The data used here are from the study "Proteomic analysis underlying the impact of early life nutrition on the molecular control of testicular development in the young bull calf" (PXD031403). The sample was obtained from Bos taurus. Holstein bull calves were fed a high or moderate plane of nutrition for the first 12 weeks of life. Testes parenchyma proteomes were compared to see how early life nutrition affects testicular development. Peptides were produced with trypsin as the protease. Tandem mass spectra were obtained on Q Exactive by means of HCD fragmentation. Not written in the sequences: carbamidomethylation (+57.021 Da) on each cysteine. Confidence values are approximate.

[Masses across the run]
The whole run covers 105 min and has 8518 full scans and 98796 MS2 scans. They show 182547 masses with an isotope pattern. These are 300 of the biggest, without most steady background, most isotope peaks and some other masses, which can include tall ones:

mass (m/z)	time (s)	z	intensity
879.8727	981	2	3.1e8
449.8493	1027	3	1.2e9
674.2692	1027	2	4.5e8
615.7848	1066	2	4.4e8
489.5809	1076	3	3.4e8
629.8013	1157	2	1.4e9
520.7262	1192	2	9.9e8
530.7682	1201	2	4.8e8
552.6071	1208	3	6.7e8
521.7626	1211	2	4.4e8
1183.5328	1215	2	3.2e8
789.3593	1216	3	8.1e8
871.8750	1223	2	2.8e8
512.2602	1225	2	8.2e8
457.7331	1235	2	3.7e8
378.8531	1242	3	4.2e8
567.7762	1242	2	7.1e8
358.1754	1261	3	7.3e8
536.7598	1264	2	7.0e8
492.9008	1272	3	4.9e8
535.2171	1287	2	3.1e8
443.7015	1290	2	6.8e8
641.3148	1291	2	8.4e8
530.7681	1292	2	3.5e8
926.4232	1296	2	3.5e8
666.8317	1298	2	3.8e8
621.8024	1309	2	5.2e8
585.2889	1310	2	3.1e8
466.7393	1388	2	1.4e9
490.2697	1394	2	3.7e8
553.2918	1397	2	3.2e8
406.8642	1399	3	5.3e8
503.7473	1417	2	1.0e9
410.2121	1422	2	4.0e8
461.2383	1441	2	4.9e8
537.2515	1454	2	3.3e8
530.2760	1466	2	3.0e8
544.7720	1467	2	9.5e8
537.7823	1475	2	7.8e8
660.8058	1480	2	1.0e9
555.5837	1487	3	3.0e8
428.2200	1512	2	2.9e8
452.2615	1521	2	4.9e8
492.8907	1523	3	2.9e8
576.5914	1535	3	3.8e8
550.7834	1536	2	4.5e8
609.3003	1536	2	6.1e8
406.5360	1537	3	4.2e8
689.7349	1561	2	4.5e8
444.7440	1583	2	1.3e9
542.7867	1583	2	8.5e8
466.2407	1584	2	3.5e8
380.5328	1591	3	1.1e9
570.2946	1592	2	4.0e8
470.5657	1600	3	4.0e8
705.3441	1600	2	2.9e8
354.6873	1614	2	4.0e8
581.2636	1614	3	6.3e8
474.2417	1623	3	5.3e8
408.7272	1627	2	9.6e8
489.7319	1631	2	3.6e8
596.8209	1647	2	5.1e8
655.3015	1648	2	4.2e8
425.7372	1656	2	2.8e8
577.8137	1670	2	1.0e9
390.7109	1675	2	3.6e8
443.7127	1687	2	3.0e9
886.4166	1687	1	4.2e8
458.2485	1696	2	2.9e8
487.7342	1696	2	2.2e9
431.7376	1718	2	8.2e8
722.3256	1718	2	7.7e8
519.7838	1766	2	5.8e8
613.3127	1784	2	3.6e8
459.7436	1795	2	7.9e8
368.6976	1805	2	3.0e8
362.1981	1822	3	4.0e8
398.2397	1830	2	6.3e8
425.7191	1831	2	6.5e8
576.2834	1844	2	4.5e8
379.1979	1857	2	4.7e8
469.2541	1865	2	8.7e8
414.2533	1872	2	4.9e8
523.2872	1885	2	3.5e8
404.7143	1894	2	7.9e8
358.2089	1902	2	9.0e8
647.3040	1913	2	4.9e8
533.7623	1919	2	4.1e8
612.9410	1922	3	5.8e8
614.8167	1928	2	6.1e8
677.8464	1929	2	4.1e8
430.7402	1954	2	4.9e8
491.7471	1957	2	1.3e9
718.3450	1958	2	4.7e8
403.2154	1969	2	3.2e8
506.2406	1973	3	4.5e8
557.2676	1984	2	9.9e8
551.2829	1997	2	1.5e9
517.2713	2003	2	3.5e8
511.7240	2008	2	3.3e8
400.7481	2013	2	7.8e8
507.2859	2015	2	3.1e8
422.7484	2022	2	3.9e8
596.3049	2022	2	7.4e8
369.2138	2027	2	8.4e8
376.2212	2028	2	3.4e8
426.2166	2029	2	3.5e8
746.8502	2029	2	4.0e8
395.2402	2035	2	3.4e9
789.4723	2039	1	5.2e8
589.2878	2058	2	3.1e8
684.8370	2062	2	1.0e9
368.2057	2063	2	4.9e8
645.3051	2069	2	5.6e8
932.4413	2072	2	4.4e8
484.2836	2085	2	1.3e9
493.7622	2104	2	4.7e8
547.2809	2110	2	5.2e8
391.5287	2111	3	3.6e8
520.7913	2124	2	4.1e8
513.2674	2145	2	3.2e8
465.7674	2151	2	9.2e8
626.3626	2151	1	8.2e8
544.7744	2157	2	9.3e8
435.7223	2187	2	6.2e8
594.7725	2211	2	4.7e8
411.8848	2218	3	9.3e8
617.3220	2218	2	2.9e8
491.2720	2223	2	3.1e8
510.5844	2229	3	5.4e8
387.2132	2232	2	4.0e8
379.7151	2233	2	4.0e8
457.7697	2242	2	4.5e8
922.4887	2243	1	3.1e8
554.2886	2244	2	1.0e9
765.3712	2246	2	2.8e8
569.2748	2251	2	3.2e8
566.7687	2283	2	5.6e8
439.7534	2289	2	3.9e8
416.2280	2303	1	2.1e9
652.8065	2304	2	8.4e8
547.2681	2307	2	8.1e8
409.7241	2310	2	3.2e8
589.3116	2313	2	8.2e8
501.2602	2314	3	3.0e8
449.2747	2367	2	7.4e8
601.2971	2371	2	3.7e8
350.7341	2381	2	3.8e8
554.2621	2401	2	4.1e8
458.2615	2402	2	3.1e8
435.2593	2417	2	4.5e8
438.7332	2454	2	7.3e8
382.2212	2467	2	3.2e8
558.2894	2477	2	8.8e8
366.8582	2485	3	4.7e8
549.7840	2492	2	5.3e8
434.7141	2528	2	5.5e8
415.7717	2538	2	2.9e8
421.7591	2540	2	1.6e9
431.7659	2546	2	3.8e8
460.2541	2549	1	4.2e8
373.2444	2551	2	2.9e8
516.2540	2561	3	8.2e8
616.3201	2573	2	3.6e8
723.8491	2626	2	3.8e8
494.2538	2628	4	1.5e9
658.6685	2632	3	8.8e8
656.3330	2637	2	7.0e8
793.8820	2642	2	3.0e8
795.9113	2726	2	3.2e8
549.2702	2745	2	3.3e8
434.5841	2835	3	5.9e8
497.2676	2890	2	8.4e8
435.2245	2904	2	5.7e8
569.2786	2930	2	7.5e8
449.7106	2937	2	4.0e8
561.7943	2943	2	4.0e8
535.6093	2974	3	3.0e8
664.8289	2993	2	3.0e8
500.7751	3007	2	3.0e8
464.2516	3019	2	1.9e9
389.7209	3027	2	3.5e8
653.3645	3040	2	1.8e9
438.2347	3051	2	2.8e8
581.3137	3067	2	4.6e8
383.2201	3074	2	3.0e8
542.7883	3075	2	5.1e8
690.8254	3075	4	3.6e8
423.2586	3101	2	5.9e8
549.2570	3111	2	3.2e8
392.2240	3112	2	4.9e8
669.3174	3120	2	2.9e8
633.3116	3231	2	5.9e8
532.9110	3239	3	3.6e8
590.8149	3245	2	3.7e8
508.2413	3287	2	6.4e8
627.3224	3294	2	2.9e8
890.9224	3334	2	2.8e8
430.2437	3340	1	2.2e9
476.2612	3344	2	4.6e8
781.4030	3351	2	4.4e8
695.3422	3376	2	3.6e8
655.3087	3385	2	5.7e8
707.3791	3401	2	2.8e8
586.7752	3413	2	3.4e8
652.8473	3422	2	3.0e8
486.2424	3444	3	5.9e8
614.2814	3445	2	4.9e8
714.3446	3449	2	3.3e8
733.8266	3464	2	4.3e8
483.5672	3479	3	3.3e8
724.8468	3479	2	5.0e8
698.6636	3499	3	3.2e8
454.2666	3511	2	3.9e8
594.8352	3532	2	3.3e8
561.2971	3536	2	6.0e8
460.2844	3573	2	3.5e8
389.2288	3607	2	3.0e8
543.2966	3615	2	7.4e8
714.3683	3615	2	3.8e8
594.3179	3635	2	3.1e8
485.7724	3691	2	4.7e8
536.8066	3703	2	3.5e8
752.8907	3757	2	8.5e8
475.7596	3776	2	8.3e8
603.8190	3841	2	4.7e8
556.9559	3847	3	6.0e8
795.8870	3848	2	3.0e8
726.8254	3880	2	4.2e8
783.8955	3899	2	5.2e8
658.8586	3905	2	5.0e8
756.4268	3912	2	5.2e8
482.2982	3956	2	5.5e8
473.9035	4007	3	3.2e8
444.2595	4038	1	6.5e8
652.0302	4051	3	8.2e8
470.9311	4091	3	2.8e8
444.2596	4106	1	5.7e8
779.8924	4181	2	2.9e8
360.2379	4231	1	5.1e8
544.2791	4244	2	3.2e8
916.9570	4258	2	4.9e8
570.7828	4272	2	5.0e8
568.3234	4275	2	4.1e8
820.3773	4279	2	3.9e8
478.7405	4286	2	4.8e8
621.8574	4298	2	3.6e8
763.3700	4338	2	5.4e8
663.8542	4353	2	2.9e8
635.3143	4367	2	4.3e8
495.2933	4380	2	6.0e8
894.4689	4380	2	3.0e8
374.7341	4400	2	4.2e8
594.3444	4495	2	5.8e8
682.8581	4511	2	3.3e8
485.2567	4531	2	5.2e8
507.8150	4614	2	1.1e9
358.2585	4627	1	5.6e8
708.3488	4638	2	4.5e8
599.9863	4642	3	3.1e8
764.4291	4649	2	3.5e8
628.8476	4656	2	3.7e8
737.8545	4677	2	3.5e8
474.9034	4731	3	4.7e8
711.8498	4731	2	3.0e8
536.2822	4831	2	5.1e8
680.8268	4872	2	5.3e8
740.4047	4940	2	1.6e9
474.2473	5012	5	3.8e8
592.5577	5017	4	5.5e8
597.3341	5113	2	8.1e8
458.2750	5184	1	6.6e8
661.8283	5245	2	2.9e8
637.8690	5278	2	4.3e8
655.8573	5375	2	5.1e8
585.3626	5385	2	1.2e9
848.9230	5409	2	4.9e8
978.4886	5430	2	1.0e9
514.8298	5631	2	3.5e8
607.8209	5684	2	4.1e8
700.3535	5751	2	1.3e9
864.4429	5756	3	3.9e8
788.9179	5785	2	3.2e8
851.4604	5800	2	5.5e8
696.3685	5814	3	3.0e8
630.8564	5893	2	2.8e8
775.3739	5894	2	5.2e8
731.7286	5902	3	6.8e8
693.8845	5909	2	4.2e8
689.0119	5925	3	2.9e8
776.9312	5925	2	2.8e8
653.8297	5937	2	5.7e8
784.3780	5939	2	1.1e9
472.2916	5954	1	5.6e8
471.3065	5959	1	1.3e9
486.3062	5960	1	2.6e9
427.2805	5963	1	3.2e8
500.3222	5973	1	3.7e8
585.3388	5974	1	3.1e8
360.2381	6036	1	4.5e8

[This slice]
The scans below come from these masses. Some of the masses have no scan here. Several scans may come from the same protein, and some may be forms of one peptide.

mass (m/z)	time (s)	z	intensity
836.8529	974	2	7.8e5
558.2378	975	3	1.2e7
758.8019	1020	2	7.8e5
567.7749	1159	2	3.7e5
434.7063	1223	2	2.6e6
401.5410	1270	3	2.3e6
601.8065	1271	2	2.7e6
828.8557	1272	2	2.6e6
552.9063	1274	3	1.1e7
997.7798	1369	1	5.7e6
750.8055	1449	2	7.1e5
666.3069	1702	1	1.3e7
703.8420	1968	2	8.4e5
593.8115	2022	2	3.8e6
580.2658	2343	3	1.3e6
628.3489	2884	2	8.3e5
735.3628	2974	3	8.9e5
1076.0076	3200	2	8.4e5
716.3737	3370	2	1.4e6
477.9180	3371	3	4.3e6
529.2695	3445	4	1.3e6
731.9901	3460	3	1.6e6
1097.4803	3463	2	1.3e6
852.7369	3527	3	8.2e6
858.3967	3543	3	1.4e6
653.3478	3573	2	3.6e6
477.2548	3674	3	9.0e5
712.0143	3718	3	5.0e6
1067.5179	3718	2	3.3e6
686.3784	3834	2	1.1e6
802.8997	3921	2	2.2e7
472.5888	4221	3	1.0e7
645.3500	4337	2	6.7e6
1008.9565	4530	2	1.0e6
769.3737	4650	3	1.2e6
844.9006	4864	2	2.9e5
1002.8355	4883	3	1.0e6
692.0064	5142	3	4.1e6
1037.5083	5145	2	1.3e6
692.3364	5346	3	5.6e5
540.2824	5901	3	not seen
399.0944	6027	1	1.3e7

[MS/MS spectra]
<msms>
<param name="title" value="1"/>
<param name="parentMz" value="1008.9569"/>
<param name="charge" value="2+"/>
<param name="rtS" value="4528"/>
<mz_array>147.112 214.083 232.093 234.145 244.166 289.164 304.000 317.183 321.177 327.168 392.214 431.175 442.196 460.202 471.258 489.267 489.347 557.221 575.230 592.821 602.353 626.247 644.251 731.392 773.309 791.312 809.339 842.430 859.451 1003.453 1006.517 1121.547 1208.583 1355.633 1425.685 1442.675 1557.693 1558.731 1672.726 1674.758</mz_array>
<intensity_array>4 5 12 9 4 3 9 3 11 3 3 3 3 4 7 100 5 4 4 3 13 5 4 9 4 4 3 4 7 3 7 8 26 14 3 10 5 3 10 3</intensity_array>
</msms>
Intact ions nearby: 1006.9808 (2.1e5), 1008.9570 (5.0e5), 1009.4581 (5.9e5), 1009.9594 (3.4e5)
Explained peaks: [(147.112, "y1"), (234.145, "y2"), (321.177, "y3"), (392.214, "y4"), (489.267, "y5"), (602.353, "y6"), (731.392, "y7"), (859.451, "y8"), (1006.517, "y9"), (1121.547, "y10"), (1208.583, "y11"), (1355.633, "y12"), (1442.675, "y13"), (1557.693, "y14"), (1672.726, "y15"), (232.093, "b3"), (460.202, "b5"), (575.230, "b6"), (809.339, "b8"), (471.258, "y5-H2O"), (842.430, "y8-NH3"), (214.083, "b3-H2O"), (327.168, "b4-H2O"), (442.196, "b5-H2O"), (557.221, "b6-H2O"), (644.251, "b7-H2O"), (791.312, "b8-H2O"), (431.175, "SLDD internal")]
Proposed sequence: SGSLDDSFSDFQELPASSK, very high, 99%

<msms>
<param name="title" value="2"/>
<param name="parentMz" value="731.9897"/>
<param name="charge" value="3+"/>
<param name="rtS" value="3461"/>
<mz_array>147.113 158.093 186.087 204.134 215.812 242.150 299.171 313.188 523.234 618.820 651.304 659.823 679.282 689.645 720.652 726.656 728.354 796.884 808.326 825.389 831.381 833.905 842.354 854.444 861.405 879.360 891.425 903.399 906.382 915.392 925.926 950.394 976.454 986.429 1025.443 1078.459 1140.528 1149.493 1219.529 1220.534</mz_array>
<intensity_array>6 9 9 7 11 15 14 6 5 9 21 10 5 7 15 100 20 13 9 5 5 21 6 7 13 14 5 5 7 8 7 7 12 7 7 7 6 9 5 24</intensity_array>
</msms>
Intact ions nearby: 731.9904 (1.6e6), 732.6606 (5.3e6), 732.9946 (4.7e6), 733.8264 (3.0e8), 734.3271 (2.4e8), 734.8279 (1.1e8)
Explained peaks: [(679.282, "y6"), (808.326, "y7"), (879.360, "y8"), (950.394, "y9"), (1078.459, "y11"), (1149.493, "y12"), (1220.534, "y13"), (158.093, "y1-NH3")]
Proposed sequence: SLNCVEAEAAAGAAAEDSCAAR, high, 90%

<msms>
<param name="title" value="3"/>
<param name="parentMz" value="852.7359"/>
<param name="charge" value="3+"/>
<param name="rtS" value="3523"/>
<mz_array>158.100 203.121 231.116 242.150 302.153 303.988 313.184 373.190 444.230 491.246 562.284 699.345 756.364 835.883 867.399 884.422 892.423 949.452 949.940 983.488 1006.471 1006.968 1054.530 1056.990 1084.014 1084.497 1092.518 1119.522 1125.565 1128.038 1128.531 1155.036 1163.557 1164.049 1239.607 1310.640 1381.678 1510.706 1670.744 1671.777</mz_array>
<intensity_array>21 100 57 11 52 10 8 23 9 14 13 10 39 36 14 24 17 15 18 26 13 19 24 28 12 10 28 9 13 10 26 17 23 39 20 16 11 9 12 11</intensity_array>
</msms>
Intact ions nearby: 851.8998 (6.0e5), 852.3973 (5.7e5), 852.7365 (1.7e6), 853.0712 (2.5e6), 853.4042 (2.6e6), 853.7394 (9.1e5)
Explained peaks: [(491.246, "y4"), (562.284, "y5"), (699.345, "y6"), (756.364, "y7"), (884.422, "y8"), (983.488, "y9"), (1054.530, "y10"), (1125.565, "y11"), (1239.607, "y12"), (1310.640, "y13"), (1381.678, "y14"), (1510.706, "y15"), (1670.744, "y16"), (835.883, "y16^2+"), (892.423, "y17^2+"), (949.452, "y18^2+"), (1006.471, "y19^2+"), (1056.990, "y20^2+"), (1092.518, "y21^2+"), (1128.038, "y22^2+"), (1163.557, "y23^2+"), (231.116, "b2"), (302.153, "b3"), (373.190, "b4"), (444.230, "b5"), (867.399, "y8-NH3"), (1119.522, "y22-NH3^2+"), (1155.036, "y23-NH3^2+"), (203.121, "a2"), (242.150, "VAA internal"), (313.184, "VAAA internal"), (1006.968, "y19^2+ 13C"), (1128.531, "y22^2+ 13C"), (1164.049, "y23^2+ 13C")]
Proposed sequence: MVAAATNNLCEAANAAVQGHASQEK, very high, 99%

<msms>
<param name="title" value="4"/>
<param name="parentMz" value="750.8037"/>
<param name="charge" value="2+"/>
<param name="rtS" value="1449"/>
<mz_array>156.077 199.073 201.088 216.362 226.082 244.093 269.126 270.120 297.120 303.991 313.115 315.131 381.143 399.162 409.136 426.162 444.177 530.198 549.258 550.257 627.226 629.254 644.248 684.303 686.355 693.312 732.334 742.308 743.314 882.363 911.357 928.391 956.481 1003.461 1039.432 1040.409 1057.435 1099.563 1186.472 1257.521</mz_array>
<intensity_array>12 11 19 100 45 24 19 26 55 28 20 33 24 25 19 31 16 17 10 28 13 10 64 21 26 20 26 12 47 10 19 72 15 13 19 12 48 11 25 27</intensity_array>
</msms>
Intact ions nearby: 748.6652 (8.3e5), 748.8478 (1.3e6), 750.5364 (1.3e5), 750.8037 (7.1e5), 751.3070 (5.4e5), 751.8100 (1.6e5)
Explained peaks: [(156.077, "y1"), (270.120, "y2"), (399.162, "y3"), (530.198, "y4"), (644.248, "y5"), (743.314, "y6"), (928.391, "y8"), (1057.435, "y9"), (1186.472, "y10"), (1257.521, "y11"), (629.254, "y11^2+"), (244.093, "b2"), (315.131, "b3"), (444.177, "b4"), (627.226, "y5-NH3"), (911.357, "y8-NH3"), (1039.432, "y9-H2O"), (1040.409, "y9-NH3"), (226.082, "b2-H2O"), (297.120, "b3-H2O"), (426.162, "b4-H2O"), (201.088, "AE internal")]
Proposed sequence: ENAEEGQVNMENH, very high, 99%

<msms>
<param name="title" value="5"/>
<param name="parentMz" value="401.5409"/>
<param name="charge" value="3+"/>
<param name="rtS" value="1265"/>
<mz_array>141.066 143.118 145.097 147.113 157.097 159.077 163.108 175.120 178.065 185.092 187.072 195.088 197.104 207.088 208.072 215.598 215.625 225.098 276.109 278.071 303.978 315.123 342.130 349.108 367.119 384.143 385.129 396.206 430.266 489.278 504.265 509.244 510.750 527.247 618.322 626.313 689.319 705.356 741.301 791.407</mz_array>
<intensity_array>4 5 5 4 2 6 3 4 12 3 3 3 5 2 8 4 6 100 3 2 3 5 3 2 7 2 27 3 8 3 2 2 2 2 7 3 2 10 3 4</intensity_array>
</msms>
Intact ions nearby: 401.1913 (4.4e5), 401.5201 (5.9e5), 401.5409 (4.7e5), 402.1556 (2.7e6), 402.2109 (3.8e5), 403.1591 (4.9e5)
Explained peaks: [(147.113, "y1"), (430.266, "y4"), (791.407, "y7"), (396.206, "y7^2+"), (509.244, "y9^2+"), (527.247, "b5"), (626.313, "b6")]
Proposed sequence: GKPEDVM[Oxidation]PSVK, high, 90%

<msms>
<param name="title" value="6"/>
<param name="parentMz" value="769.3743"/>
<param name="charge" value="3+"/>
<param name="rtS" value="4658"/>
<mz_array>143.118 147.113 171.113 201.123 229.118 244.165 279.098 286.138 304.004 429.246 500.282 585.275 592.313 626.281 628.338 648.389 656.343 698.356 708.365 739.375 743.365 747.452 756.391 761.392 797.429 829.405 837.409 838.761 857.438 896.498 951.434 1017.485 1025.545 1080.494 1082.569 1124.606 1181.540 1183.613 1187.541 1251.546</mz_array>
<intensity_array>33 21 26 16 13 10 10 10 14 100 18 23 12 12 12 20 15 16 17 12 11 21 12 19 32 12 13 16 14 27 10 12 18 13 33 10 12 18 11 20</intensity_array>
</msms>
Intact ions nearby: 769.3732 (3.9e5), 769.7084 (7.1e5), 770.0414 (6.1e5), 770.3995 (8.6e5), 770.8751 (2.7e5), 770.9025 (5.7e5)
Explained peaks: [(147.113, "y1"), (429.246, "y4"), (500.282, "y5"), (628.338, "y6"), (756.391, "y7"), (857.438, "y8"), (1017.485, "y9"), (1251.546, "y11"), (626.281, "y11^2+"), (739.375, "y13^2+"), (171.113, "b2"), (829.405, "b8"), (1187.541, "y11-CH4SO"), (1124.606, "b11-H2O"), (143.118, "a2"), (244.165, "a3"), (201.123, "VT internal")]
Proposed sequence: AVTDSINQLISM[Oxidation]CTQQAPGQK, very high, 99%
Another precursor seems to contribute: GAHGIIVVYDVTDQESFNNVK, 3+, precursor 769.06. Ions: y6 708.365, b8 747.452, y7 837.409, b10 1025.545, y9 1080.494, y10 1181.540

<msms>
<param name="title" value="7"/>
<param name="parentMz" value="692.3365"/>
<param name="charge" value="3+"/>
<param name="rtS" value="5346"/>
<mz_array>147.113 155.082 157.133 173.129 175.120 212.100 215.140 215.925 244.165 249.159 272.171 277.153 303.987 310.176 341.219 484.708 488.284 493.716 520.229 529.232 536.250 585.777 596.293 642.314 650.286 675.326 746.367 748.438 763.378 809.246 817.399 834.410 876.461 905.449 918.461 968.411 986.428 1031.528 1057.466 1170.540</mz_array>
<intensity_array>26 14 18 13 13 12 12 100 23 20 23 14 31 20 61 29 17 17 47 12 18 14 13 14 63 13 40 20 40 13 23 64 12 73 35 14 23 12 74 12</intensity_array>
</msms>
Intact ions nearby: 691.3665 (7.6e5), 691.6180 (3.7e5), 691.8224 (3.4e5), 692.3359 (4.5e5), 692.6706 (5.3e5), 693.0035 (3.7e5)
Explained peaks: [(175.120, "y1"), (650.286, "y5"), (763.378, "y6"), (834.410, "y7"), (905.449, "y8"), (596.293, "b6"), (986.428, "b9"), (1057.466, "b10"), (1170.540, "b11"), (817.399, "y7-NH3"), (968.411, "b9-H2O")]
Proposed sequence: APGQLECETAIAALN[Deamidated]SCLR, very low, 35%

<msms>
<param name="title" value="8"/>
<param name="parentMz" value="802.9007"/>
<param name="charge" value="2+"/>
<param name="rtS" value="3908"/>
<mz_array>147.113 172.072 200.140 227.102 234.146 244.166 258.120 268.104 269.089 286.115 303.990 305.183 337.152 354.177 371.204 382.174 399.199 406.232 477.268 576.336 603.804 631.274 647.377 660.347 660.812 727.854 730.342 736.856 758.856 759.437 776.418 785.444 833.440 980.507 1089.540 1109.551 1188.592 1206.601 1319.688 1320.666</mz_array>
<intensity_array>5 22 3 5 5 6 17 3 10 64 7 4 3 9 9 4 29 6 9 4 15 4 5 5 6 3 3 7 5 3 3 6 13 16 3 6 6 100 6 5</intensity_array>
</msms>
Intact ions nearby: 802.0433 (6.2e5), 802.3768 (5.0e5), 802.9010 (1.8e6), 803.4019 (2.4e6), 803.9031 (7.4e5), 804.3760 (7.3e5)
Explained peaks: [(147.113, "y1"), (234.146, "y2"), (305.183, "y3"), (406.232, "y4"), (477.268, "y5"), (576.336, "y6"), (647.377, "y7"), (776.418, "y8"), (833.440, "y9"), (980.507, "y10"), (1109.551, "y11"), (1206.601, "y12"), (603.804, "y12^2+"), (1319.688, "y13"), (660.347, "y13^2+"), (172.072, "b2"), (286.115, "b3"), (399.199, "b4"), (1188.592, "y12-H2O"), (268.104, "b3-H2O"), (269.089, "b3-NH3"), (382.174, "b4-NH3"), (258.120, "a3"), (371.204, "a4"), (227.102, "PE internal"), (631.274, "PEFGEA internal")]
Proposed sequence: NGNLPEFGEAVATASK, very high, 99%

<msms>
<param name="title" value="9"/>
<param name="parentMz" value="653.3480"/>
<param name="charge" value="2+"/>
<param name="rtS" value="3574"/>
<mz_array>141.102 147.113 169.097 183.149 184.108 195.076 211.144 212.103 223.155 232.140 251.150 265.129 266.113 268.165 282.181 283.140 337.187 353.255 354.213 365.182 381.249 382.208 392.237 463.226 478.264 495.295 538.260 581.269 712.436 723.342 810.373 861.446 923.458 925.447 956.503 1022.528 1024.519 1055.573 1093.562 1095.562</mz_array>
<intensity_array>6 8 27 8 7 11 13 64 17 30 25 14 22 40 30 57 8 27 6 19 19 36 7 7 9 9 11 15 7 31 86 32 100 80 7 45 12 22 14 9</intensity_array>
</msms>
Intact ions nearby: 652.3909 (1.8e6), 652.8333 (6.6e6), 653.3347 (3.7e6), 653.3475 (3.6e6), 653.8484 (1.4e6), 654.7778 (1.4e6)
Explained peaks: [(147.113, "y1"), (925.447, "y8"), (463.226, "y8^2+"), (1024.519, "y9"), (1095.562, "y10"), (211.144, "b2"), (282.181, "b3"), (381.249, "b4"), (810.373, "y7-H2O"), (861.446, "y8-CH4SO"), (183.149, "a2"), (353.255, "a4"), (268.165, "PAV internal")]
Proposed sequence: LPAVPLSGM[Oxidation]YNK, high, 90%
Another precursor seems to contribute: NPAVLSAASFDGR, 2+, precursor 652.83. Ions: b2 212.103, y2 232.140, b3 283.140, b4 382.208, b5 495.295, y5 581.269, y7 723.342, y9 923.458, y10 1022.528, y11 1093.562

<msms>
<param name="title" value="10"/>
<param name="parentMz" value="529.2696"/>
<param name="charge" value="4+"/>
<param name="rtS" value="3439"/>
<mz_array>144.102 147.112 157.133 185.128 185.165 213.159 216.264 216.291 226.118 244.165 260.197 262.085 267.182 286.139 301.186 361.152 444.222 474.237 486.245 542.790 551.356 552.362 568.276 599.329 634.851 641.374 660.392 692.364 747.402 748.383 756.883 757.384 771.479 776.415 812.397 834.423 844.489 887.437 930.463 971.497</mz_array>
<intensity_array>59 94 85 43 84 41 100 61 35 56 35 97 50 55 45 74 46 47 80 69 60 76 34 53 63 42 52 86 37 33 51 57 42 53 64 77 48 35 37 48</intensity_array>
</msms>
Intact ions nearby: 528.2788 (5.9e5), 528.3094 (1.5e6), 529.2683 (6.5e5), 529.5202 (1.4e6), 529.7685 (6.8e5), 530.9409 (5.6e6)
Explained peaks: [(147.112, "y1"), (747.402, "y6"), (834.423, "y7"), (971.497, "y8"), (486.245, "y8^2+"), (542.790, "y9^2+"), (599.329, "y10^2+"), (634.851, "y11^2+"), (692.364, "y12^2+"), (756.883, "y13^2+"), (262.085, "b2"), (361.152, "b3"), (474.237, "b4"), (812.397, "y14-NH3^2+"), (157.133, "AI-CO internal"), (185.128, "AI internal"), (185.165, "VL-CO internal"), (213.159, "VL internal"), (757.384, "y13^2+ 13C")]
Proposed sequence: NM[Oxidation]VLQEDAILHSEDSLRK, very high, 99%

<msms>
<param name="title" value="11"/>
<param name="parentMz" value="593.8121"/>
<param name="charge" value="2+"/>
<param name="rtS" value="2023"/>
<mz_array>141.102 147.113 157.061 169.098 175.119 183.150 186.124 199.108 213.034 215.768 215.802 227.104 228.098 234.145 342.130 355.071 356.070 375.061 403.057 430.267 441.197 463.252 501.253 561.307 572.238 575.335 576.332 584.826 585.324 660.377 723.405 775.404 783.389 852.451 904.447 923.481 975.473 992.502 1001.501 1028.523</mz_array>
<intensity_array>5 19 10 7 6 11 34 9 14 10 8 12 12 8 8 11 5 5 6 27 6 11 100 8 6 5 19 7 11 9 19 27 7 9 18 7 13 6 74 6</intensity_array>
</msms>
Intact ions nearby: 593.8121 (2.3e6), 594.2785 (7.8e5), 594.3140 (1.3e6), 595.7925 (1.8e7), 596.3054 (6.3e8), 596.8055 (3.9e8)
Against scan 5, this peptide measures about 15.99 Da lighter. Shared peaks include that scan's y1 and y4. Moved by the same mass, divided by the ion's charge: scan 5's y7 to 775.404, y9^2+ to 501.253.
Explained peaks: [(147.113, "y1"), (430.267, "y4"), (561.307, "y5"), (660.377, "y6"), (775.404, "y7"), (904.447, "y8"), (1001.501, "y9"), (501.253, "y9^2+"), (186.124, "b2"), (169.098, "b2-NH3"), (199.108, "PE-CO internal"), (227.104, "PE internal"), (342.130, "PED internal"), (441.197, "PEDV internal"), (572.238, "PEDVM internal")]
Proposed sequence: GKPEDVMPSVK, very high, 99%

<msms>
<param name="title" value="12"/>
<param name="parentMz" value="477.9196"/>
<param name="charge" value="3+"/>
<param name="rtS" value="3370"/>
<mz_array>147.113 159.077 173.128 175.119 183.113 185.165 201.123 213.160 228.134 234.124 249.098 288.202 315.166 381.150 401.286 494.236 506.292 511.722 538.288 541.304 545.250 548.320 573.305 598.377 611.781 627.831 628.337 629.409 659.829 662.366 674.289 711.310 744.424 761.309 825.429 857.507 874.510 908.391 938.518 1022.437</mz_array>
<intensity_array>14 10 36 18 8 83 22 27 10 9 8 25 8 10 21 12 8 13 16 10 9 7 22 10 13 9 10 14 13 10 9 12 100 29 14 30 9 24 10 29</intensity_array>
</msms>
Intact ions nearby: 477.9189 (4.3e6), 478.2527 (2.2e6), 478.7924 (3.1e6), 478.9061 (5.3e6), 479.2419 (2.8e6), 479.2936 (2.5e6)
Explained peaks: [(175.119, "y1"), (288.202, "y2"), (401.286, "y3"), (548.320, "y4"), (662.366, "y5"), (825.429, "y6"), (938.518, "y7"), (538.288, "y8^2+"), (659.829, "y10^2+"), (228.134, "b2"), (494.236, "b4"), (874.510, "y7-CH4SO"), (506.292, "y8-CH4SO^2+"), (627.831, "y10-CH4SO^2+"), (381.150, "NEH internal"), (628.337, "y10-CH4SO^2+ 13C")]
Proposed sequence: LNEHLYNM[Oxidation]IIR, very high, 99%
Another precursor seems to contribute: VLSLNFSECHTK, 3+, precursor 478.91. Ions: y1 147.113, b2 213.160, y4 545.250, y5 674.289, y7 908.391, y8 1022.437

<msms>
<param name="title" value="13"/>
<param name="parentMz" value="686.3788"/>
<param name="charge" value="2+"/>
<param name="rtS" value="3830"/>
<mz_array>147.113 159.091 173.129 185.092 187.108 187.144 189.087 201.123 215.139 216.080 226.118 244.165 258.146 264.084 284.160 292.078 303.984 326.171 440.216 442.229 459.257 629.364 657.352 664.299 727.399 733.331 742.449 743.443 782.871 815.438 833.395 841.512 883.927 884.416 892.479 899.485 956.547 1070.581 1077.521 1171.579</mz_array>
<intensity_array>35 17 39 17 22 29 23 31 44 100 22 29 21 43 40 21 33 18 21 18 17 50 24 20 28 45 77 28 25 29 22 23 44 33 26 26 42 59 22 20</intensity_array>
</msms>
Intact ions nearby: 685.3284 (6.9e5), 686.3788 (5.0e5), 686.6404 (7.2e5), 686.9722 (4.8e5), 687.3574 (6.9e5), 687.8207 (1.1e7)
Explained peaks: [(147.113, "y1"), (244.165, "y2"), (459.257, "y4"), (629.364, "y6"), (742.449, "y7"), (841.512, "y8"), (956.547, "y9"), (1070.581, "y10"), (189.087, "b2"), (442.229, "y4-NH3"), (284.160, "b3-H2O")]
Proposed sequence: STINDVLAVNTPK, very high, 99%

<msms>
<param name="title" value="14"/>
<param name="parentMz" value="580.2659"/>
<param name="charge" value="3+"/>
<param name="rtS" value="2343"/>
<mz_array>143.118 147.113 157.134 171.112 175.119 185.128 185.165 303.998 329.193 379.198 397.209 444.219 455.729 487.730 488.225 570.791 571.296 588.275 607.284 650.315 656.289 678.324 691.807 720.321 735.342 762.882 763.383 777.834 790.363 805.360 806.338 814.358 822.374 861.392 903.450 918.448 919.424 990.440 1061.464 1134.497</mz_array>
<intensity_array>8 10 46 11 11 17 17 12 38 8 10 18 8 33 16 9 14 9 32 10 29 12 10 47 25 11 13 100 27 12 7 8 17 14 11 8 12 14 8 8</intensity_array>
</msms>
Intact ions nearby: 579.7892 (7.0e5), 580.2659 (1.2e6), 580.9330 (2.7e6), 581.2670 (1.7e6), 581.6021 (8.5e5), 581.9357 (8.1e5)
Explained peaks: [(175.119, "y1"), (656.289, "y10^2+"), (691.807, "y11^2+"), (720.321, "y12^2+"), (777.834, "y13^2+"), (185.128, "b2"), (805.360, "b8"), (157.134, "a2")]
Proposed sequence: ALDGAFTEEN[Deamidated]RAQCR, low, 60%; or ALDGAFTEENRAQ[Deamidated]CR, very low, 20%
Localization is not certain.

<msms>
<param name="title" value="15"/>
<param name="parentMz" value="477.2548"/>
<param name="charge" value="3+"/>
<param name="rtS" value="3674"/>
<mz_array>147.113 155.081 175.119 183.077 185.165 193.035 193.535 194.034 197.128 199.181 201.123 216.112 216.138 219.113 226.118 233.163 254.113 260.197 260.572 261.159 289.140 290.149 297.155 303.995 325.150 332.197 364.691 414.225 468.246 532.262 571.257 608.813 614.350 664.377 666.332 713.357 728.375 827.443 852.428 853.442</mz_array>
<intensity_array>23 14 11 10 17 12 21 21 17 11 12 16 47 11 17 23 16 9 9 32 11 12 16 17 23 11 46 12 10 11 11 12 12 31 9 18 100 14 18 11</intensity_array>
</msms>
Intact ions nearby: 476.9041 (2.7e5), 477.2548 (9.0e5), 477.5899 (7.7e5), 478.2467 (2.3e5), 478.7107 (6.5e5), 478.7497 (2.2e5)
Explained peaks: [(147.113, "y1"), (728.375, "y6"), (364.691, "y6^2+"), (827.443, "y7"), (414.225, "y7^2+"), (664.377, "y6-CH4SO"), (183.077, "b2-H2O"), (254.113, "b3-H2O"), (325.150, "b4-H2O"), (290.149, "AAF internal"), (332.197, "AFL internal")]
Proposed sequence: EAAAFLVPVM[Oxidation]THK, high, 90%

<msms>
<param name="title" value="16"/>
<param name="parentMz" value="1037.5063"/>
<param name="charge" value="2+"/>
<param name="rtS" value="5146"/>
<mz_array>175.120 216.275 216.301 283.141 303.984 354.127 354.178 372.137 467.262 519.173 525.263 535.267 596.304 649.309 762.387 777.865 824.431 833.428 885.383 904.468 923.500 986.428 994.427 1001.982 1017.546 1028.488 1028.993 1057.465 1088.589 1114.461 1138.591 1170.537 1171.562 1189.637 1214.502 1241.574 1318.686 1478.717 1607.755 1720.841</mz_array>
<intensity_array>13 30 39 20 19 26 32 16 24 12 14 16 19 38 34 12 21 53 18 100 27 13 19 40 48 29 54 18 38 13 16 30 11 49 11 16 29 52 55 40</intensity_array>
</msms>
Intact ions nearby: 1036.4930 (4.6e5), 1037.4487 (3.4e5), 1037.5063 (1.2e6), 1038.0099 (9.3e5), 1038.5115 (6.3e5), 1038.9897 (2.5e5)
Explained peaks: [(175.120, "y1"), (535.267, "y4"), (649.309, "y5"), (762.387, "y6"), (833.428, "y7"), (904.468, "y8"), (1017.546, "y9"), (1088.589, "y10"), (1189.637, "y11"), (1318.686, "y12"), (1478.717, "y13"), (1607.755, "y14"), (1720.841, "y15"), (1001.982, "y18^2+"), (354.178, "b4"), (467.262, "b5"), (596.304, "b6"), (885.383, "b8"), (986.428, "b9"), (1057.465, "b10"), (1170.537, "b11"), (1241.574, "b12"), (1028.993, "precursor-NH3^2+"), (283.141, "PGQ internal")]
Proposed sequence: APGQLECETAIAALNSCLR, very high, 99%

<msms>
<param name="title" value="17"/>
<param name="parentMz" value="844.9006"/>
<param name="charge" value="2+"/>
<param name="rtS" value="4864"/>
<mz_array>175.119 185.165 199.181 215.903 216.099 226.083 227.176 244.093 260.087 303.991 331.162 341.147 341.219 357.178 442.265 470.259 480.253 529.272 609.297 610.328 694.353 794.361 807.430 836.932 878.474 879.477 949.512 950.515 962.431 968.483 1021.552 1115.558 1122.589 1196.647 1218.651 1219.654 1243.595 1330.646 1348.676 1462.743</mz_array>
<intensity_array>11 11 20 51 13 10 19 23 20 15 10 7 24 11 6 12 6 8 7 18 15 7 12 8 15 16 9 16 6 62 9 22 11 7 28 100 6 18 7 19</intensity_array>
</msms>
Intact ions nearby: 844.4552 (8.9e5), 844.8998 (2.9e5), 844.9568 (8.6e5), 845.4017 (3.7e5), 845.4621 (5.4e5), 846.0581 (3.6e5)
Explained peaks: [(175.119, "y1"), (480.253, "y4"), (609.297, "y5"), (968.483, "y8"), (1115.558, "y9"), (1243.595, "y10"), (1330.646, "y11"), (260.087, "b3"), (341.147, "b4-H2O")]
Proposed sequence: SGDVSQFPYVEFTGR, very high, 99%
Another precursor seems to contribute: IINEPTAAAIAYGLDR, 2+, precursor 844.45. Ions: b2 227.176, b3 341.219, b4 470.259, y6 694.353, y7 807.430, y8 878.474, y9 949.512, y12 1218.651

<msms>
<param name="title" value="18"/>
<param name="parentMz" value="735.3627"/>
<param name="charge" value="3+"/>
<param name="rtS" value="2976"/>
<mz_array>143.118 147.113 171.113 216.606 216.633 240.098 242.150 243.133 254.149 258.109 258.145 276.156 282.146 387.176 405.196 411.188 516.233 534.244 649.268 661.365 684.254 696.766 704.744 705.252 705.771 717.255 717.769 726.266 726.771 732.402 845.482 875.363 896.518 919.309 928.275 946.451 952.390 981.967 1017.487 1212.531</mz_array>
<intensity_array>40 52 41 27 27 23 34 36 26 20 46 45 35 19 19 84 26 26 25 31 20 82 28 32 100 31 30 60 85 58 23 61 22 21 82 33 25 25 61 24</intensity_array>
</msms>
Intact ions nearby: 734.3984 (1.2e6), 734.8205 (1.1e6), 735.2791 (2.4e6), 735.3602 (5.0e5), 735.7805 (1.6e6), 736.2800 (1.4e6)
Explained peaks: [(661.365, "y6"), (732.402, "y7"), (845.482, "y8"), (946.451, "y17^2+"), (981.967, "y18^2+"), (1017.487, "y19^2+"), (171.113, "b2"), (242.150, "b3"), (143.118, "a2")]
Proposed sequence: AVAAGN[Deamidated]SCRQEDVIATANLSR, moderate, 65%; or AVAAGNSCRQ[Deamidated]EDVIATANLSR, very low, 20%
Localization is not certain.

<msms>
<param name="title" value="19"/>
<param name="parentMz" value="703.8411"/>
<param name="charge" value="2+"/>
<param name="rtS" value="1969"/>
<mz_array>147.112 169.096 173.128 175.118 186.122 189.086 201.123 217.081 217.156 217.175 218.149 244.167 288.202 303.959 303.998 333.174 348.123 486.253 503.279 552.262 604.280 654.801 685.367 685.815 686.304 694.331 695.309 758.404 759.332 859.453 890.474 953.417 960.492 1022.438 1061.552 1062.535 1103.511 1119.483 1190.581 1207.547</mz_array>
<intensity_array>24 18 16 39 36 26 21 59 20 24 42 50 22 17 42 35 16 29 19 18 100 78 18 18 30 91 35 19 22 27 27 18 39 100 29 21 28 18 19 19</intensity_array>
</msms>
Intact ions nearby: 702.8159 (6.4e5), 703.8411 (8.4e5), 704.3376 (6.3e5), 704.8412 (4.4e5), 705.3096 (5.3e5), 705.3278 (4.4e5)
Explained peaks: [(175.118, "y1"), (288.202, "y2"), (758.404, "y6"), (859.453, "y7"), (960.492, "y8"), (1061.552, "y9"), (1190.581, "y10"), (217.081, "b2"), (1119.483, "b10"), (189.086, "a2")]
Proposed sequence: SEETTTDQNIIR, very high, 99%

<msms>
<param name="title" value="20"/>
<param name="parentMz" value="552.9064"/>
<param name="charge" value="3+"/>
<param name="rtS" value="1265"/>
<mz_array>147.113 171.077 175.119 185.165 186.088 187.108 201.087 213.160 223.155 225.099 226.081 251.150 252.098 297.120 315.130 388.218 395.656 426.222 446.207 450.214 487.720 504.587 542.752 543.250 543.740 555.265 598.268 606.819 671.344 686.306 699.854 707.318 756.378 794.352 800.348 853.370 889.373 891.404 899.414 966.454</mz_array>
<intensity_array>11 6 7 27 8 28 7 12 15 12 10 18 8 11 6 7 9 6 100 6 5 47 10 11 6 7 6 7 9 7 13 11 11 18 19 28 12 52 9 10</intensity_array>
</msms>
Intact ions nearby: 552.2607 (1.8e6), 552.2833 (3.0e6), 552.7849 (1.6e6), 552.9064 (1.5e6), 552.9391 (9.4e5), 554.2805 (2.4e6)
Compared with scan 4, the neutral mass is about 156.10 Da heavier. Shared peaks include that scan's b3. Shifted by that mass: that scan's y2 to 426.222 (y3 here), y3 to 555.265 (y4 here), y4 to 686.306 (y5 here), y5 to 800.348 (y6 here), y6 to 899.414 (y7 here).
Explained peaks: [(175.119, "y1"), (426.222, "y3"), (555.265, "y4"), (686.306, "y5"), (800.348, "y6"), (899.414, "y7"), (450.214, "y7^2+"), (542.752, "y9^2+"), (707.318, "y12^2+"), (315.130, "b3"), (598.268, "y10-H2O^2+"), (226.081, "b2-H2O"), (297.120, "b3-H2O"), (543.250, "y9^2+ 13C")]
Proposed sequence: ENAEEGQVNMENHR, very high, 99%

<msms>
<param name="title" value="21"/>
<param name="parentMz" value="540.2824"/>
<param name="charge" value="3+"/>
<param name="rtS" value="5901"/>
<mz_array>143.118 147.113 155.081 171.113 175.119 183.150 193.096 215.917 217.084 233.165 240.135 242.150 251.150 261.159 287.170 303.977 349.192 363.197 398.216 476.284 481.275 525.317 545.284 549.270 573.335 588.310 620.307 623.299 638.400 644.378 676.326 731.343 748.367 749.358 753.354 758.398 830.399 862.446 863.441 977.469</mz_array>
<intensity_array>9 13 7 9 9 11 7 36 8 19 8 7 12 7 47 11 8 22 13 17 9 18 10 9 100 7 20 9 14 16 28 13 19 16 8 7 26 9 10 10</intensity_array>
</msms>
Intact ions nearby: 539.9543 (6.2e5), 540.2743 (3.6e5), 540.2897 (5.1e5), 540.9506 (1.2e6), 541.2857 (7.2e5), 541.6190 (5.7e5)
Explained peaks: [(147.113, "y1"), (349.192, "y3"), (549.270, "y5"), (620.307, "y6"), (749.358, "y7"), (862.446, "y8"), (171.113, "b2"), (731.343, "y7-H2O"), (143.118, "a2")]
Proposed sequence: VAGSVTELIQ[Deamidated]AAEAMK, moderate, 65%

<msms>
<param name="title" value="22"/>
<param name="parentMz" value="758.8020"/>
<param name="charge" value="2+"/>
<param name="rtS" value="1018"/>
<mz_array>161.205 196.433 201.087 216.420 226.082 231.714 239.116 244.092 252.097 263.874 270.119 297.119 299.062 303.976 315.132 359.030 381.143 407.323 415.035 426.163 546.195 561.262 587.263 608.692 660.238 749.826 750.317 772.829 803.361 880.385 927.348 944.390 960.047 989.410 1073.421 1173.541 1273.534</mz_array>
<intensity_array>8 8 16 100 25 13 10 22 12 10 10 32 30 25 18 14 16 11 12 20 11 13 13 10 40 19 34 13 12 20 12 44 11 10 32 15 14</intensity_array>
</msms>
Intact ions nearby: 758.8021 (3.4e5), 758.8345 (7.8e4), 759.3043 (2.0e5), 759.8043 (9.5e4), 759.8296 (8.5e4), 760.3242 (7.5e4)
Compared with scan 4, this peptide measures about 16.00 Da heavier. Recurring here: scan 4's b2, b3 and y2. Moved by the same mass: scan 4's y4 to 546.195, y5 to 660.238, y8 to 944.390, y9 to 1073.421, y11 to 1273.534.
Explained peaks: [(270.119, "y2"), (546.195, "y4"), (660.238, "y5"), (944.390, "y8"), (1073.421, "y9"), (1273.534, "y11"), (244.092, "b2"), (315.132, "b3"), (880.385, "y8-CH4SO"), (927.348, "y8-NH3"), (226.082, "b2-H2O"), (297.119, "b3-H2O"), (426.163, "b4-H2O")]
Proposed sequence: ENAEEGQVNM[Oxidation]ENH, very high, 99%

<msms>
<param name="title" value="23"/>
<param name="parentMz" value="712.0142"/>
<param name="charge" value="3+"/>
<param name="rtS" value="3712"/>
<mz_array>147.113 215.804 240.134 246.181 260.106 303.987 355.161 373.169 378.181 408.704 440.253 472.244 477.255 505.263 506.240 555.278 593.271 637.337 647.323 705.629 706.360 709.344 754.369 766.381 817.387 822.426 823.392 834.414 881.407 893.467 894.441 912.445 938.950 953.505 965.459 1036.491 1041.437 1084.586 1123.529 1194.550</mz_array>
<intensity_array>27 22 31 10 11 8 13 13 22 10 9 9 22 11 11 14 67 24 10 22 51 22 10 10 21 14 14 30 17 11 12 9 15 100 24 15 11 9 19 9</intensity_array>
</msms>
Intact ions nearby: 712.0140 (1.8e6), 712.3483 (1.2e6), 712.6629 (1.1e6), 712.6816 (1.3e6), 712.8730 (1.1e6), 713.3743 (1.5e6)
Explained peaks: [(147.113, "y1"), (378.181, "y3"), (506.240, "y4"), (593.271, "y5"), (706.360, "y6"), (834.414, "y7"), (965.459, "y8"), (1036.491, "y9"), (1123.529, "y10"), (1194.550, "y11"), (938.950, "y17^2+"), (817.387, "y7-NH3"), (408.704, "y7-H2O^2+"), (240.134, "b3-H2O"), (260.106, "MQ internal"), (440.253, "PTIQ internal"), (555.278, "PTIQD internal")]
Proposed sequence: ASVPTIQDQASAMQLSQCAK, very high, 99%
Another precursor seems to contribute: QAHLCVLASNCDEPMYVK, 3+, precursor 712.33. Ions: y2 246.181, y5 637.337, b6 709.344, y6 766.381, b7 822.426, y7 881.407, b8 893.467, y8 1041.437

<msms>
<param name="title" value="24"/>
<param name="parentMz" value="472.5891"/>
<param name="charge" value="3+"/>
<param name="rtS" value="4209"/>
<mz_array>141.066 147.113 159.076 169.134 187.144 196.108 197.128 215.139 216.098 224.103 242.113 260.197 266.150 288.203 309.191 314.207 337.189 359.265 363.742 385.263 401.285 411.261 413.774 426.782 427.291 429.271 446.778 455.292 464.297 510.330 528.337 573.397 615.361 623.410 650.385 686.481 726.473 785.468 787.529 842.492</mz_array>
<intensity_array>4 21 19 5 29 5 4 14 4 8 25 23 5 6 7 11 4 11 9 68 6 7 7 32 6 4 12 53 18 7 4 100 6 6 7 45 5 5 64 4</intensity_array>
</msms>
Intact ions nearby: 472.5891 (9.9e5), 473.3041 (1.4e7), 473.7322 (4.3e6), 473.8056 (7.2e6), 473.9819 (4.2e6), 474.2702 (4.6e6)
Explained peaks: [(288.203, "y2"), (401.285, "y3")]
Proposed sequence: LNEHLYNMIIR, low, 55%

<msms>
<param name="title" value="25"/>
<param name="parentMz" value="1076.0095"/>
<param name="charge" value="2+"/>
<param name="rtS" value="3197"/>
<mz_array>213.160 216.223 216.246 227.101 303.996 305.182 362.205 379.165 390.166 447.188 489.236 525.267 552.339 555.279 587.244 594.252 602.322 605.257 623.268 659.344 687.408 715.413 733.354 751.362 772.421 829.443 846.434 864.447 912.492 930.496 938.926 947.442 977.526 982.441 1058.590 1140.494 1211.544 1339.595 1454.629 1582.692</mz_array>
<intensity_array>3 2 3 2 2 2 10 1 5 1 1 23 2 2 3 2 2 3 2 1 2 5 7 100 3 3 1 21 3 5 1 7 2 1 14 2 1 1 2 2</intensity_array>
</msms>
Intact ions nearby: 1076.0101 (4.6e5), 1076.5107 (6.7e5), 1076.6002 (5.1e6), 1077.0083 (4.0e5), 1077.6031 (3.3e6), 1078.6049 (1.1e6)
Explained peaks: [(594.252, "y5"), (982.441, "y8"), (1140.494, "y10"), (1211.544, "y11"), (1339.595, "y12"), (1454.629, "y13"), (1582.692, "y14"), (947.442, "y17^2+"), (938.926, "y17-NH3^2+")]
Proposed sequence: ASVPTIQDQASAM[Oxidation]QLSQ[Deamidated]CAK, low, 40%

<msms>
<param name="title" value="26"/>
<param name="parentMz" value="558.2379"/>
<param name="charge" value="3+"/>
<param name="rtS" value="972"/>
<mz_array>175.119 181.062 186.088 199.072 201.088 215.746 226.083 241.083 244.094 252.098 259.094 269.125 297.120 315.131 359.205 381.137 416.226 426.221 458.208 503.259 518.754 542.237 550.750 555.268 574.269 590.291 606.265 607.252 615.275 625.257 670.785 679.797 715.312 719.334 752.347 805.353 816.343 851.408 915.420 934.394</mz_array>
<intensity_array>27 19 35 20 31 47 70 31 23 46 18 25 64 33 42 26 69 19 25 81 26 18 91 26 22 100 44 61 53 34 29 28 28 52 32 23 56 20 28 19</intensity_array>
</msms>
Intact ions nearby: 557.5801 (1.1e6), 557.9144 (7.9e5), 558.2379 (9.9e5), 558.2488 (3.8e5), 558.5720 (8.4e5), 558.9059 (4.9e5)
Compared with scan 20, this peptide measures about 15.99 Da heavier. The peaks in common include that scan's b3, y1, y3 and y4. Shifted by that mass, divided by the ion's charge: scan 20's y6 to 816.343, y7 to 915.420, y7^2+ to 458.208, y9^2+ to 550.750, y12^2+ to 715.312.
Explained peaks: [(175.119, "y1"), (426.221, "y3"), (555.268, "y4"), (816.343, "y6"), (915.420, "y7"), (458.208, "y7^2+"), (550.750, "y9^2+"), (615.275, "y10^2+"), (679.797, "y11^2+"), (715.312, "y12^2+"), (244.094, "b2"), (315.131, "b3"), (269.125, "y4-H2O^2+"), (752.347, "y6-CH4SO"), (851.408, "y7-CH4SO"), (518.754, "y9-CH4SO^2+"), (542.237, "y9-NH3^2+"), (606.265, "y10-H2O^2+"), (670.785, "y11-H2O^2+"), (226.083, "b2-H2O"), (297.120, "b3-H2O"), (186.088, "NA internal"), (201.088, "AE internal"), (241.083, "EE-H2O internal"), (259.094, "EE internal")]
Proposed sequence: ENAEEGQVNM[Oxidation]ENHR, very high, 99%

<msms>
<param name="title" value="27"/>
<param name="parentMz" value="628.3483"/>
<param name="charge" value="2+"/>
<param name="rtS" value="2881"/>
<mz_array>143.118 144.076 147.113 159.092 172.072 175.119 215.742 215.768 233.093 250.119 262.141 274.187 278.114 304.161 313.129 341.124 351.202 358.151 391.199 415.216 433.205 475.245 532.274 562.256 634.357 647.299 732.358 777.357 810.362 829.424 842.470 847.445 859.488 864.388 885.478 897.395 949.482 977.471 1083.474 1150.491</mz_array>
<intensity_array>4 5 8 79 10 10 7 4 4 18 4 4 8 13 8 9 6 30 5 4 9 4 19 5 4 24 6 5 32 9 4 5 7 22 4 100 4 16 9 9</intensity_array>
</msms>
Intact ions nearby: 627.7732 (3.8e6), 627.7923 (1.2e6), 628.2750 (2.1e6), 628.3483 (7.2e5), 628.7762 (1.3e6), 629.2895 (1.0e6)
Explained peaks: [(147.113, "y1"), (859.488, "y7"), (842.470, "y7-NH3")]
Proposed sequence: EPAVQQTLLEK, low, 40%

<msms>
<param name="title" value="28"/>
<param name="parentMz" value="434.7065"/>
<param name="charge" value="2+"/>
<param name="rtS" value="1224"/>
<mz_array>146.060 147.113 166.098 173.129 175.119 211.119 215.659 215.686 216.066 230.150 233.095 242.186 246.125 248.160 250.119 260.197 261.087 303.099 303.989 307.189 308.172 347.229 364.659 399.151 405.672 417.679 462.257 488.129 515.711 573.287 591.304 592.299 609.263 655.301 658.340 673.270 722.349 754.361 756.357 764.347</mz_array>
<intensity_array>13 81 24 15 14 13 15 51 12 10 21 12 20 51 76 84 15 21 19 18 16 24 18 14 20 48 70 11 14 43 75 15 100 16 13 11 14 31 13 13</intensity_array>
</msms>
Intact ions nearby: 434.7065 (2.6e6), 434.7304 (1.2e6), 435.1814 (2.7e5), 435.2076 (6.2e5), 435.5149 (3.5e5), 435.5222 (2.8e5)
Explained peaks: [(147.113, "y1"), (248.160, "y2"), (347.229, "y3"), (462.257, "y4"), (591.304, "y5"), (754.361, "y6"), (230.150, "y2-H2O"), (573.287, "y5-H2O"), (261.087, "b2-NH3"), (250.119, "a2")]
Proposed sequence: NYEDVTK, very high, 99%

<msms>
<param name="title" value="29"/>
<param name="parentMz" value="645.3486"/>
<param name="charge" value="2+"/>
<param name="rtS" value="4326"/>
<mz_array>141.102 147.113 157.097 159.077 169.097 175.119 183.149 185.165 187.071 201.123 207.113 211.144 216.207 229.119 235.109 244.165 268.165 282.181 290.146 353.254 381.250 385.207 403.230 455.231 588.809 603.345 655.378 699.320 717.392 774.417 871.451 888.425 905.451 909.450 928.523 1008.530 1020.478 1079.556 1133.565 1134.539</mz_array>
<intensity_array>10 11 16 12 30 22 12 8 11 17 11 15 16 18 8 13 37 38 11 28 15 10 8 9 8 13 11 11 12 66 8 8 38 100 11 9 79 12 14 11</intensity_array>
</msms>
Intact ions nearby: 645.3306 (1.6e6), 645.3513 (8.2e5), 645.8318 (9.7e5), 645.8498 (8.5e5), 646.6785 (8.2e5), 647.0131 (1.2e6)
Relative to scan 9, this peptide measures about 16.00 Da lighter. Recurring here: scan 9's b2, b3, b4 and y1. Shifted by that mass, divided by the ion's charge: scan 9's y8 to 909.450, y8^2+ to 455.231, y9 to 1008.530, y10 to 1079.556.
Explained peaks: [(147.113, "y1"), (699.320, "y6"), (909.450, "y8"), (455.231, "y8^2+"), (1008.530, "y9"), (1079.556, "y10"), (588.809, "y11^2+"), (211.144, "b2"), (282.181, "b3"), (381.250, "b4"), (183.149, "a2"), (353.254, "a4"), (268.165, "PAV internal")]
Proposed sequence: LPAVPLSGMYNK, very high, 99%
Another precursor seems to contribute: GVIDMGNSLIDR, 2+, precursor 645.33. Ions: b2 157.097, y1 175.119, y2 290.146, b4 385.207, y3 403.230, y5 603.345, y6 717.392, y8 905.451, y9 1020.478, y10 1133.565

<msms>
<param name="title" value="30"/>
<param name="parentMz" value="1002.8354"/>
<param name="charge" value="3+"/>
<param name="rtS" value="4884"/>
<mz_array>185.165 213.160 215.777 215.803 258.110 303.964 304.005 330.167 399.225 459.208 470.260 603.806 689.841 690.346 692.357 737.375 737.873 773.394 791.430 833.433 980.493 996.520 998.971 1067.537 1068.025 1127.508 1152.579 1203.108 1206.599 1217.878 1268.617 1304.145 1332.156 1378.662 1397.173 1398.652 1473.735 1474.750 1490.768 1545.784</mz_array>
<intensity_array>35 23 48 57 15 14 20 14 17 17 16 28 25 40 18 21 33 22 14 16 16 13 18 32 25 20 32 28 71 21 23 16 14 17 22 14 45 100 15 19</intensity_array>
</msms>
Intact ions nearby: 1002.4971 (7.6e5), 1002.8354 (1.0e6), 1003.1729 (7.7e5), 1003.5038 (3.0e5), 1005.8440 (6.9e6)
Explained peaks: [(833.433, "y9"), (980.493, "y10"), (1206.599, "y12"), (603.806, "y12^2+"), (1490.768, "y15"), (1067.537, "y21^2+"), (1152.579, "y23^2+"), (1203.108, "y24^2+"), (1268.617, "y25^2+"), (1304.145, "y26^2+"), (1397.173, "y28^2+"), (213.160, "b2"), (399.225, "b4"), (470.260, "b5"), (1473.735, "y15-NH3"), (737.375, "y15-NH3^2+"), (692.357, "b14-NH3^2+"), (185.165, "a2"), (258.110, "GEA internal"), (737.873, "y15-NH3^2+ 13C"), (1474.750, "y15-NH3 13C")]
Proposed sequence: VLGEAMTGISQNAKN[Deamidated]GNLPEFGEAVATASK as its M+1 isotope, moderate, 65%; or VLGEAMTGISQN[Deamidated]AKNGNLPEFGEAVATASK as its M+1 isotope, very low, 15%; or VLGEAMTGISQNAKNGN[Deamidated]LPEFGEAVATASK as its M+1 isotope, very low, 5%

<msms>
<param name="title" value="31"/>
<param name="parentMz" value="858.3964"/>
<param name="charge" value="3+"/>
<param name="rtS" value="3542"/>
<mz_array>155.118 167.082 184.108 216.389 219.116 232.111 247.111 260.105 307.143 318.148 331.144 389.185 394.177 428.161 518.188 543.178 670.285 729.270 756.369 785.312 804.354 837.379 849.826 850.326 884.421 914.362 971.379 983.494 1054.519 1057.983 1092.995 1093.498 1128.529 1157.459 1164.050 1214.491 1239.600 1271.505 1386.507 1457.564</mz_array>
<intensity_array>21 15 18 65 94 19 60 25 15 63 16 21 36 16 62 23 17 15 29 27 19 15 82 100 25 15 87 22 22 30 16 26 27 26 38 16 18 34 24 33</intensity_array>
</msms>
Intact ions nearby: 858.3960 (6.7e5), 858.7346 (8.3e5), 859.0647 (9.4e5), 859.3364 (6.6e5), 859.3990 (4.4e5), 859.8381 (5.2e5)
Explained peaks: [(756.369, "y7"), (884.421, "y8"), (983.494, "y9"), (1054.519, "y10"), (1239.600, "y12"), (1092.995, "y21^2+"), (1128.529, "y22^2+"), (1164.050, "y23^2+"), (247.111, "b2"), (318.148, "b3"), (389.185, "b4"), (219.116, "a2"), (518.188, "N[Deamidated]LCE internal"), (1093.498, "y21^2+ 13C")]
Proposed sequence: M[Oxidation]VAAATNN[Deamidated]LCEAANAAVQGHASQEK, low, 45%; or M[Oxidation]VAAATN[Deamidated]NLCEAANAAVQGHASQEK, low, 40%
Localization is not certain.

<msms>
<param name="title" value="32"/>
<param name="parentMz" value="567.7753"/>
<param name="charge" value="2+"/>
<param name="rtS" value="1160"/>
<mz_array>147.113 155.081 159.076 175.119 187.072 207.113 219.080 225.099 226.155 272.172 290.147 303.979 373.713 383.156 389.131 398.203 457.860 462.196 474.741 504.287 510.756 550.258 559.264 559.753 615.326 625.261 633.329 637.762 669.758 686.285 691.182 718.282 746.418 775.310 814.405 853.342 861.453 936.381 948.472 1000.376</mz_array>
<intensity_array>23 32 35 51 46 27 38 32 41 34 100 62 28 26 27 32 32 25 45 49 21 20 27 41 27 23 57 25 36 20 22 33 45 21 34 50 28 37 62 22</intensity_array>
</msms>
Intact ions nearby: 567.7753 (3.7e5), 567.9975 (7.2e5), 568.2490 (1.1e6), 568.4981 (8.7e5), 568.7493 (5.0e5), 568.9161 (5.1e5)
Explained peaks: [(147.113, "y1"), (504.287, "y4"), (633.329, "y5"), (746.418, "y6"), (373.713, "y6^2+"), (861.453, "y7"), (948.472, "y8"), (474.741, "y8^2+"), (187.072, "b2"), (389.131, "b4"), (615.326, "y5-H2O"), (159.076, "a2"), (559.264, "precursor-NH3^2+")]
Proposed sequence: GESDLENSRK, very high, 99%

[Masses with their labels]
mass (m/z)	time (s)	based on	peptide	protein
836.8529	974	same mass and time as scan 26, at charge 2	ENAEEGQVNM[Oxidation]ENHR	CD99
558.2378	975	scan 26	ENAEEGQVNM[Oxidation]ENHR	CD99
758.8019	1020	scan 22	ENAEEGQVNM[Oxidation]ENH	CD99
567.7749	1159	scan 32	GESDLENSRK	TLN1
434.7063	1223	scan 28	NYEDVTK	RPA1
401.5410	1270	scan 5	GKPEDVM[Oxidation]PSVK	UBFD1
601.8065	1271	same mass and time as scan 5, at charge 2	GKPEDVM[Oxidation]PSVK	UBFD1
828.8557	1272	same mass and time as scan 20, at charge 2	ENAEEGQVNMENHR	CD99
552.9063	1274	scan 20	ENAEEGQVNMENHR	CD99
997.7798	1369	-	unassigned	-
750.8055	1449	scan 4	ENAEEGQVNMENH	CD99
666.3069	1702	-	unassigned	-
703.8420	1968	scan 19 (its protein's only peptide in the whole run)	SEETTTDQNIIR	AP4E1 (rests on one peptide)
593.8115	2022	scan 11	GKPEDVMPSVK	UBFD1
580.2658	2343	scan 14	ALDGAFTEEN[Deamidated]RAQCR (site uncertain)	TLN1
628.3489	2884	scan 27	EPAVQQTLLEK (only a guess)	CD99, if the peptide is right
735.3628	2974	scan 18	AVAAGN[Deamidated]SCRQEDVIATANLSR (site uncertain)	TLN1
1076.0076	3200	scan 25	ASVPTIQDQASAM[Oxidation]QLSQ[Deamidated]CAK (only a guess)	TLN1, if the peptide is right
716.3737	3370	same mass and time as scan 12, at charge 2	LNEHLYNM[Oxidation]IIR	CAPNS1
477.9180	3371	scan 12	LNEHLYNM[Oxidation]IIR	CAPNS1
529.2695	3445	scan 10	NM[Oxidation]VLQEDAILHSEDSLRK	BORCS7
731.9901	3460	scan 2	SLNCVEAEAAAGAAAEDSCAAR	UBFD1
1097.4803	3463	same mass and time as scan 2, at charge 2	SLNCVEAEAAAGAAAEDSCAAR	UBFD1
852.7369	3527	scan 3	MVAAATNNLCEAANAAVQGHASQEK	TLN1
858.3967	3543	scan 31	M[Oxidation]VAAATNN[Deamidated]LCEAANAAVQGHASQEK (only a guess)	TLN1, if the peptide is right
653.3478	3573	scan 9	LPAVPLSGM[Oxidation]YNK	UBFD1
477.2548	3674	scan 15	EAAAFLVPVM[Oxidation]THK	COL15A1
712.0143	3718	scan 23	ASVPTIQDQASAMQLSQCAK	TLN1
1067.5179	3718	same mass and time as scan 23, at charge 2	ASVPTIQDQASAMQLSQCAK	TLN1
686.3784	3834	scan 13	STINDVLAVNTPK	UBFD1
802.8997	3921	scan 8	NGNLPEFGEAVATASK	TLN1
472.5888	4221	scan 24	LNEHLYNMIIR (uncertain)	CAPNS1, if the peptide is right
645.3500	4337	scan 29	LPAVPLSGMYNK	UBFD1
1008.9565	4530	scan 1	SGSLDDSFSDFQELPASSK	SYNRG
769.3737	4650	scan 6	AVTDSINQLISM[Oxidation]CTQQAPGQK	TLN1
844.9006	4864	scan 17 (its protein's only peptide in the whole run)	SGDVSQFPYVEFTGR	TMEM106B (rests on one peptide)
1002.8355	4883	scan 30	VLGEAMTGISQNAKN[Deamidated]GNLPEFGEAVATASK as its M+1 isotope (uncertain)	TLN1
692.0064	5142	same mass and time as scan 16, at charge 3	APGQLECETAIAALNSCLR	TLN1
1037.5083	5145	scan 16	APGQLECETAIAALNSCLR	TLN1
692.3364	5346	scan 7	APGQLECETAIAALN[Deamidated]SCLR (only a guess)	TLN1, if the peptide is right
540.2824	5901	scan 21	VAGSVTELIQ[Deamidated]AAEAMK (uncertain)	TLN1, if the peptide is right
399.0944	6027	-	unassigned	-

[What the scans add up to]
- Scans 2, 5, 9, 11, 13 and 29: 4 peptides of Ubiquitin domain-containing protein UBFD1 (UBFD1, A0AAA9TAT3). These scans cover residues 77-98, 202-214, 244-254 and 260-271 of its 356 residues.
- Scans 3, 6, 8, 14, 16, 18, 23, 30 and 32: 9 peptides of Talin 1 (TLN1, A0AAA9RW41). These scans cover residues 863-872, 1023-1042, 1358-1378, 1419-1448, 1562-1576, 1672-1690, 2206-2226 and 2416-2440 of its 2558 residues. Scans 7, 21, 25 and 31 may belong here too.
- Scans 4, 20, 22 and 26: 2 peptides of CD99 molecule (CD99, A0A3Q1NN33). These scans cover residues 159-172 of its 186 residues. Scan 27 may belong here too.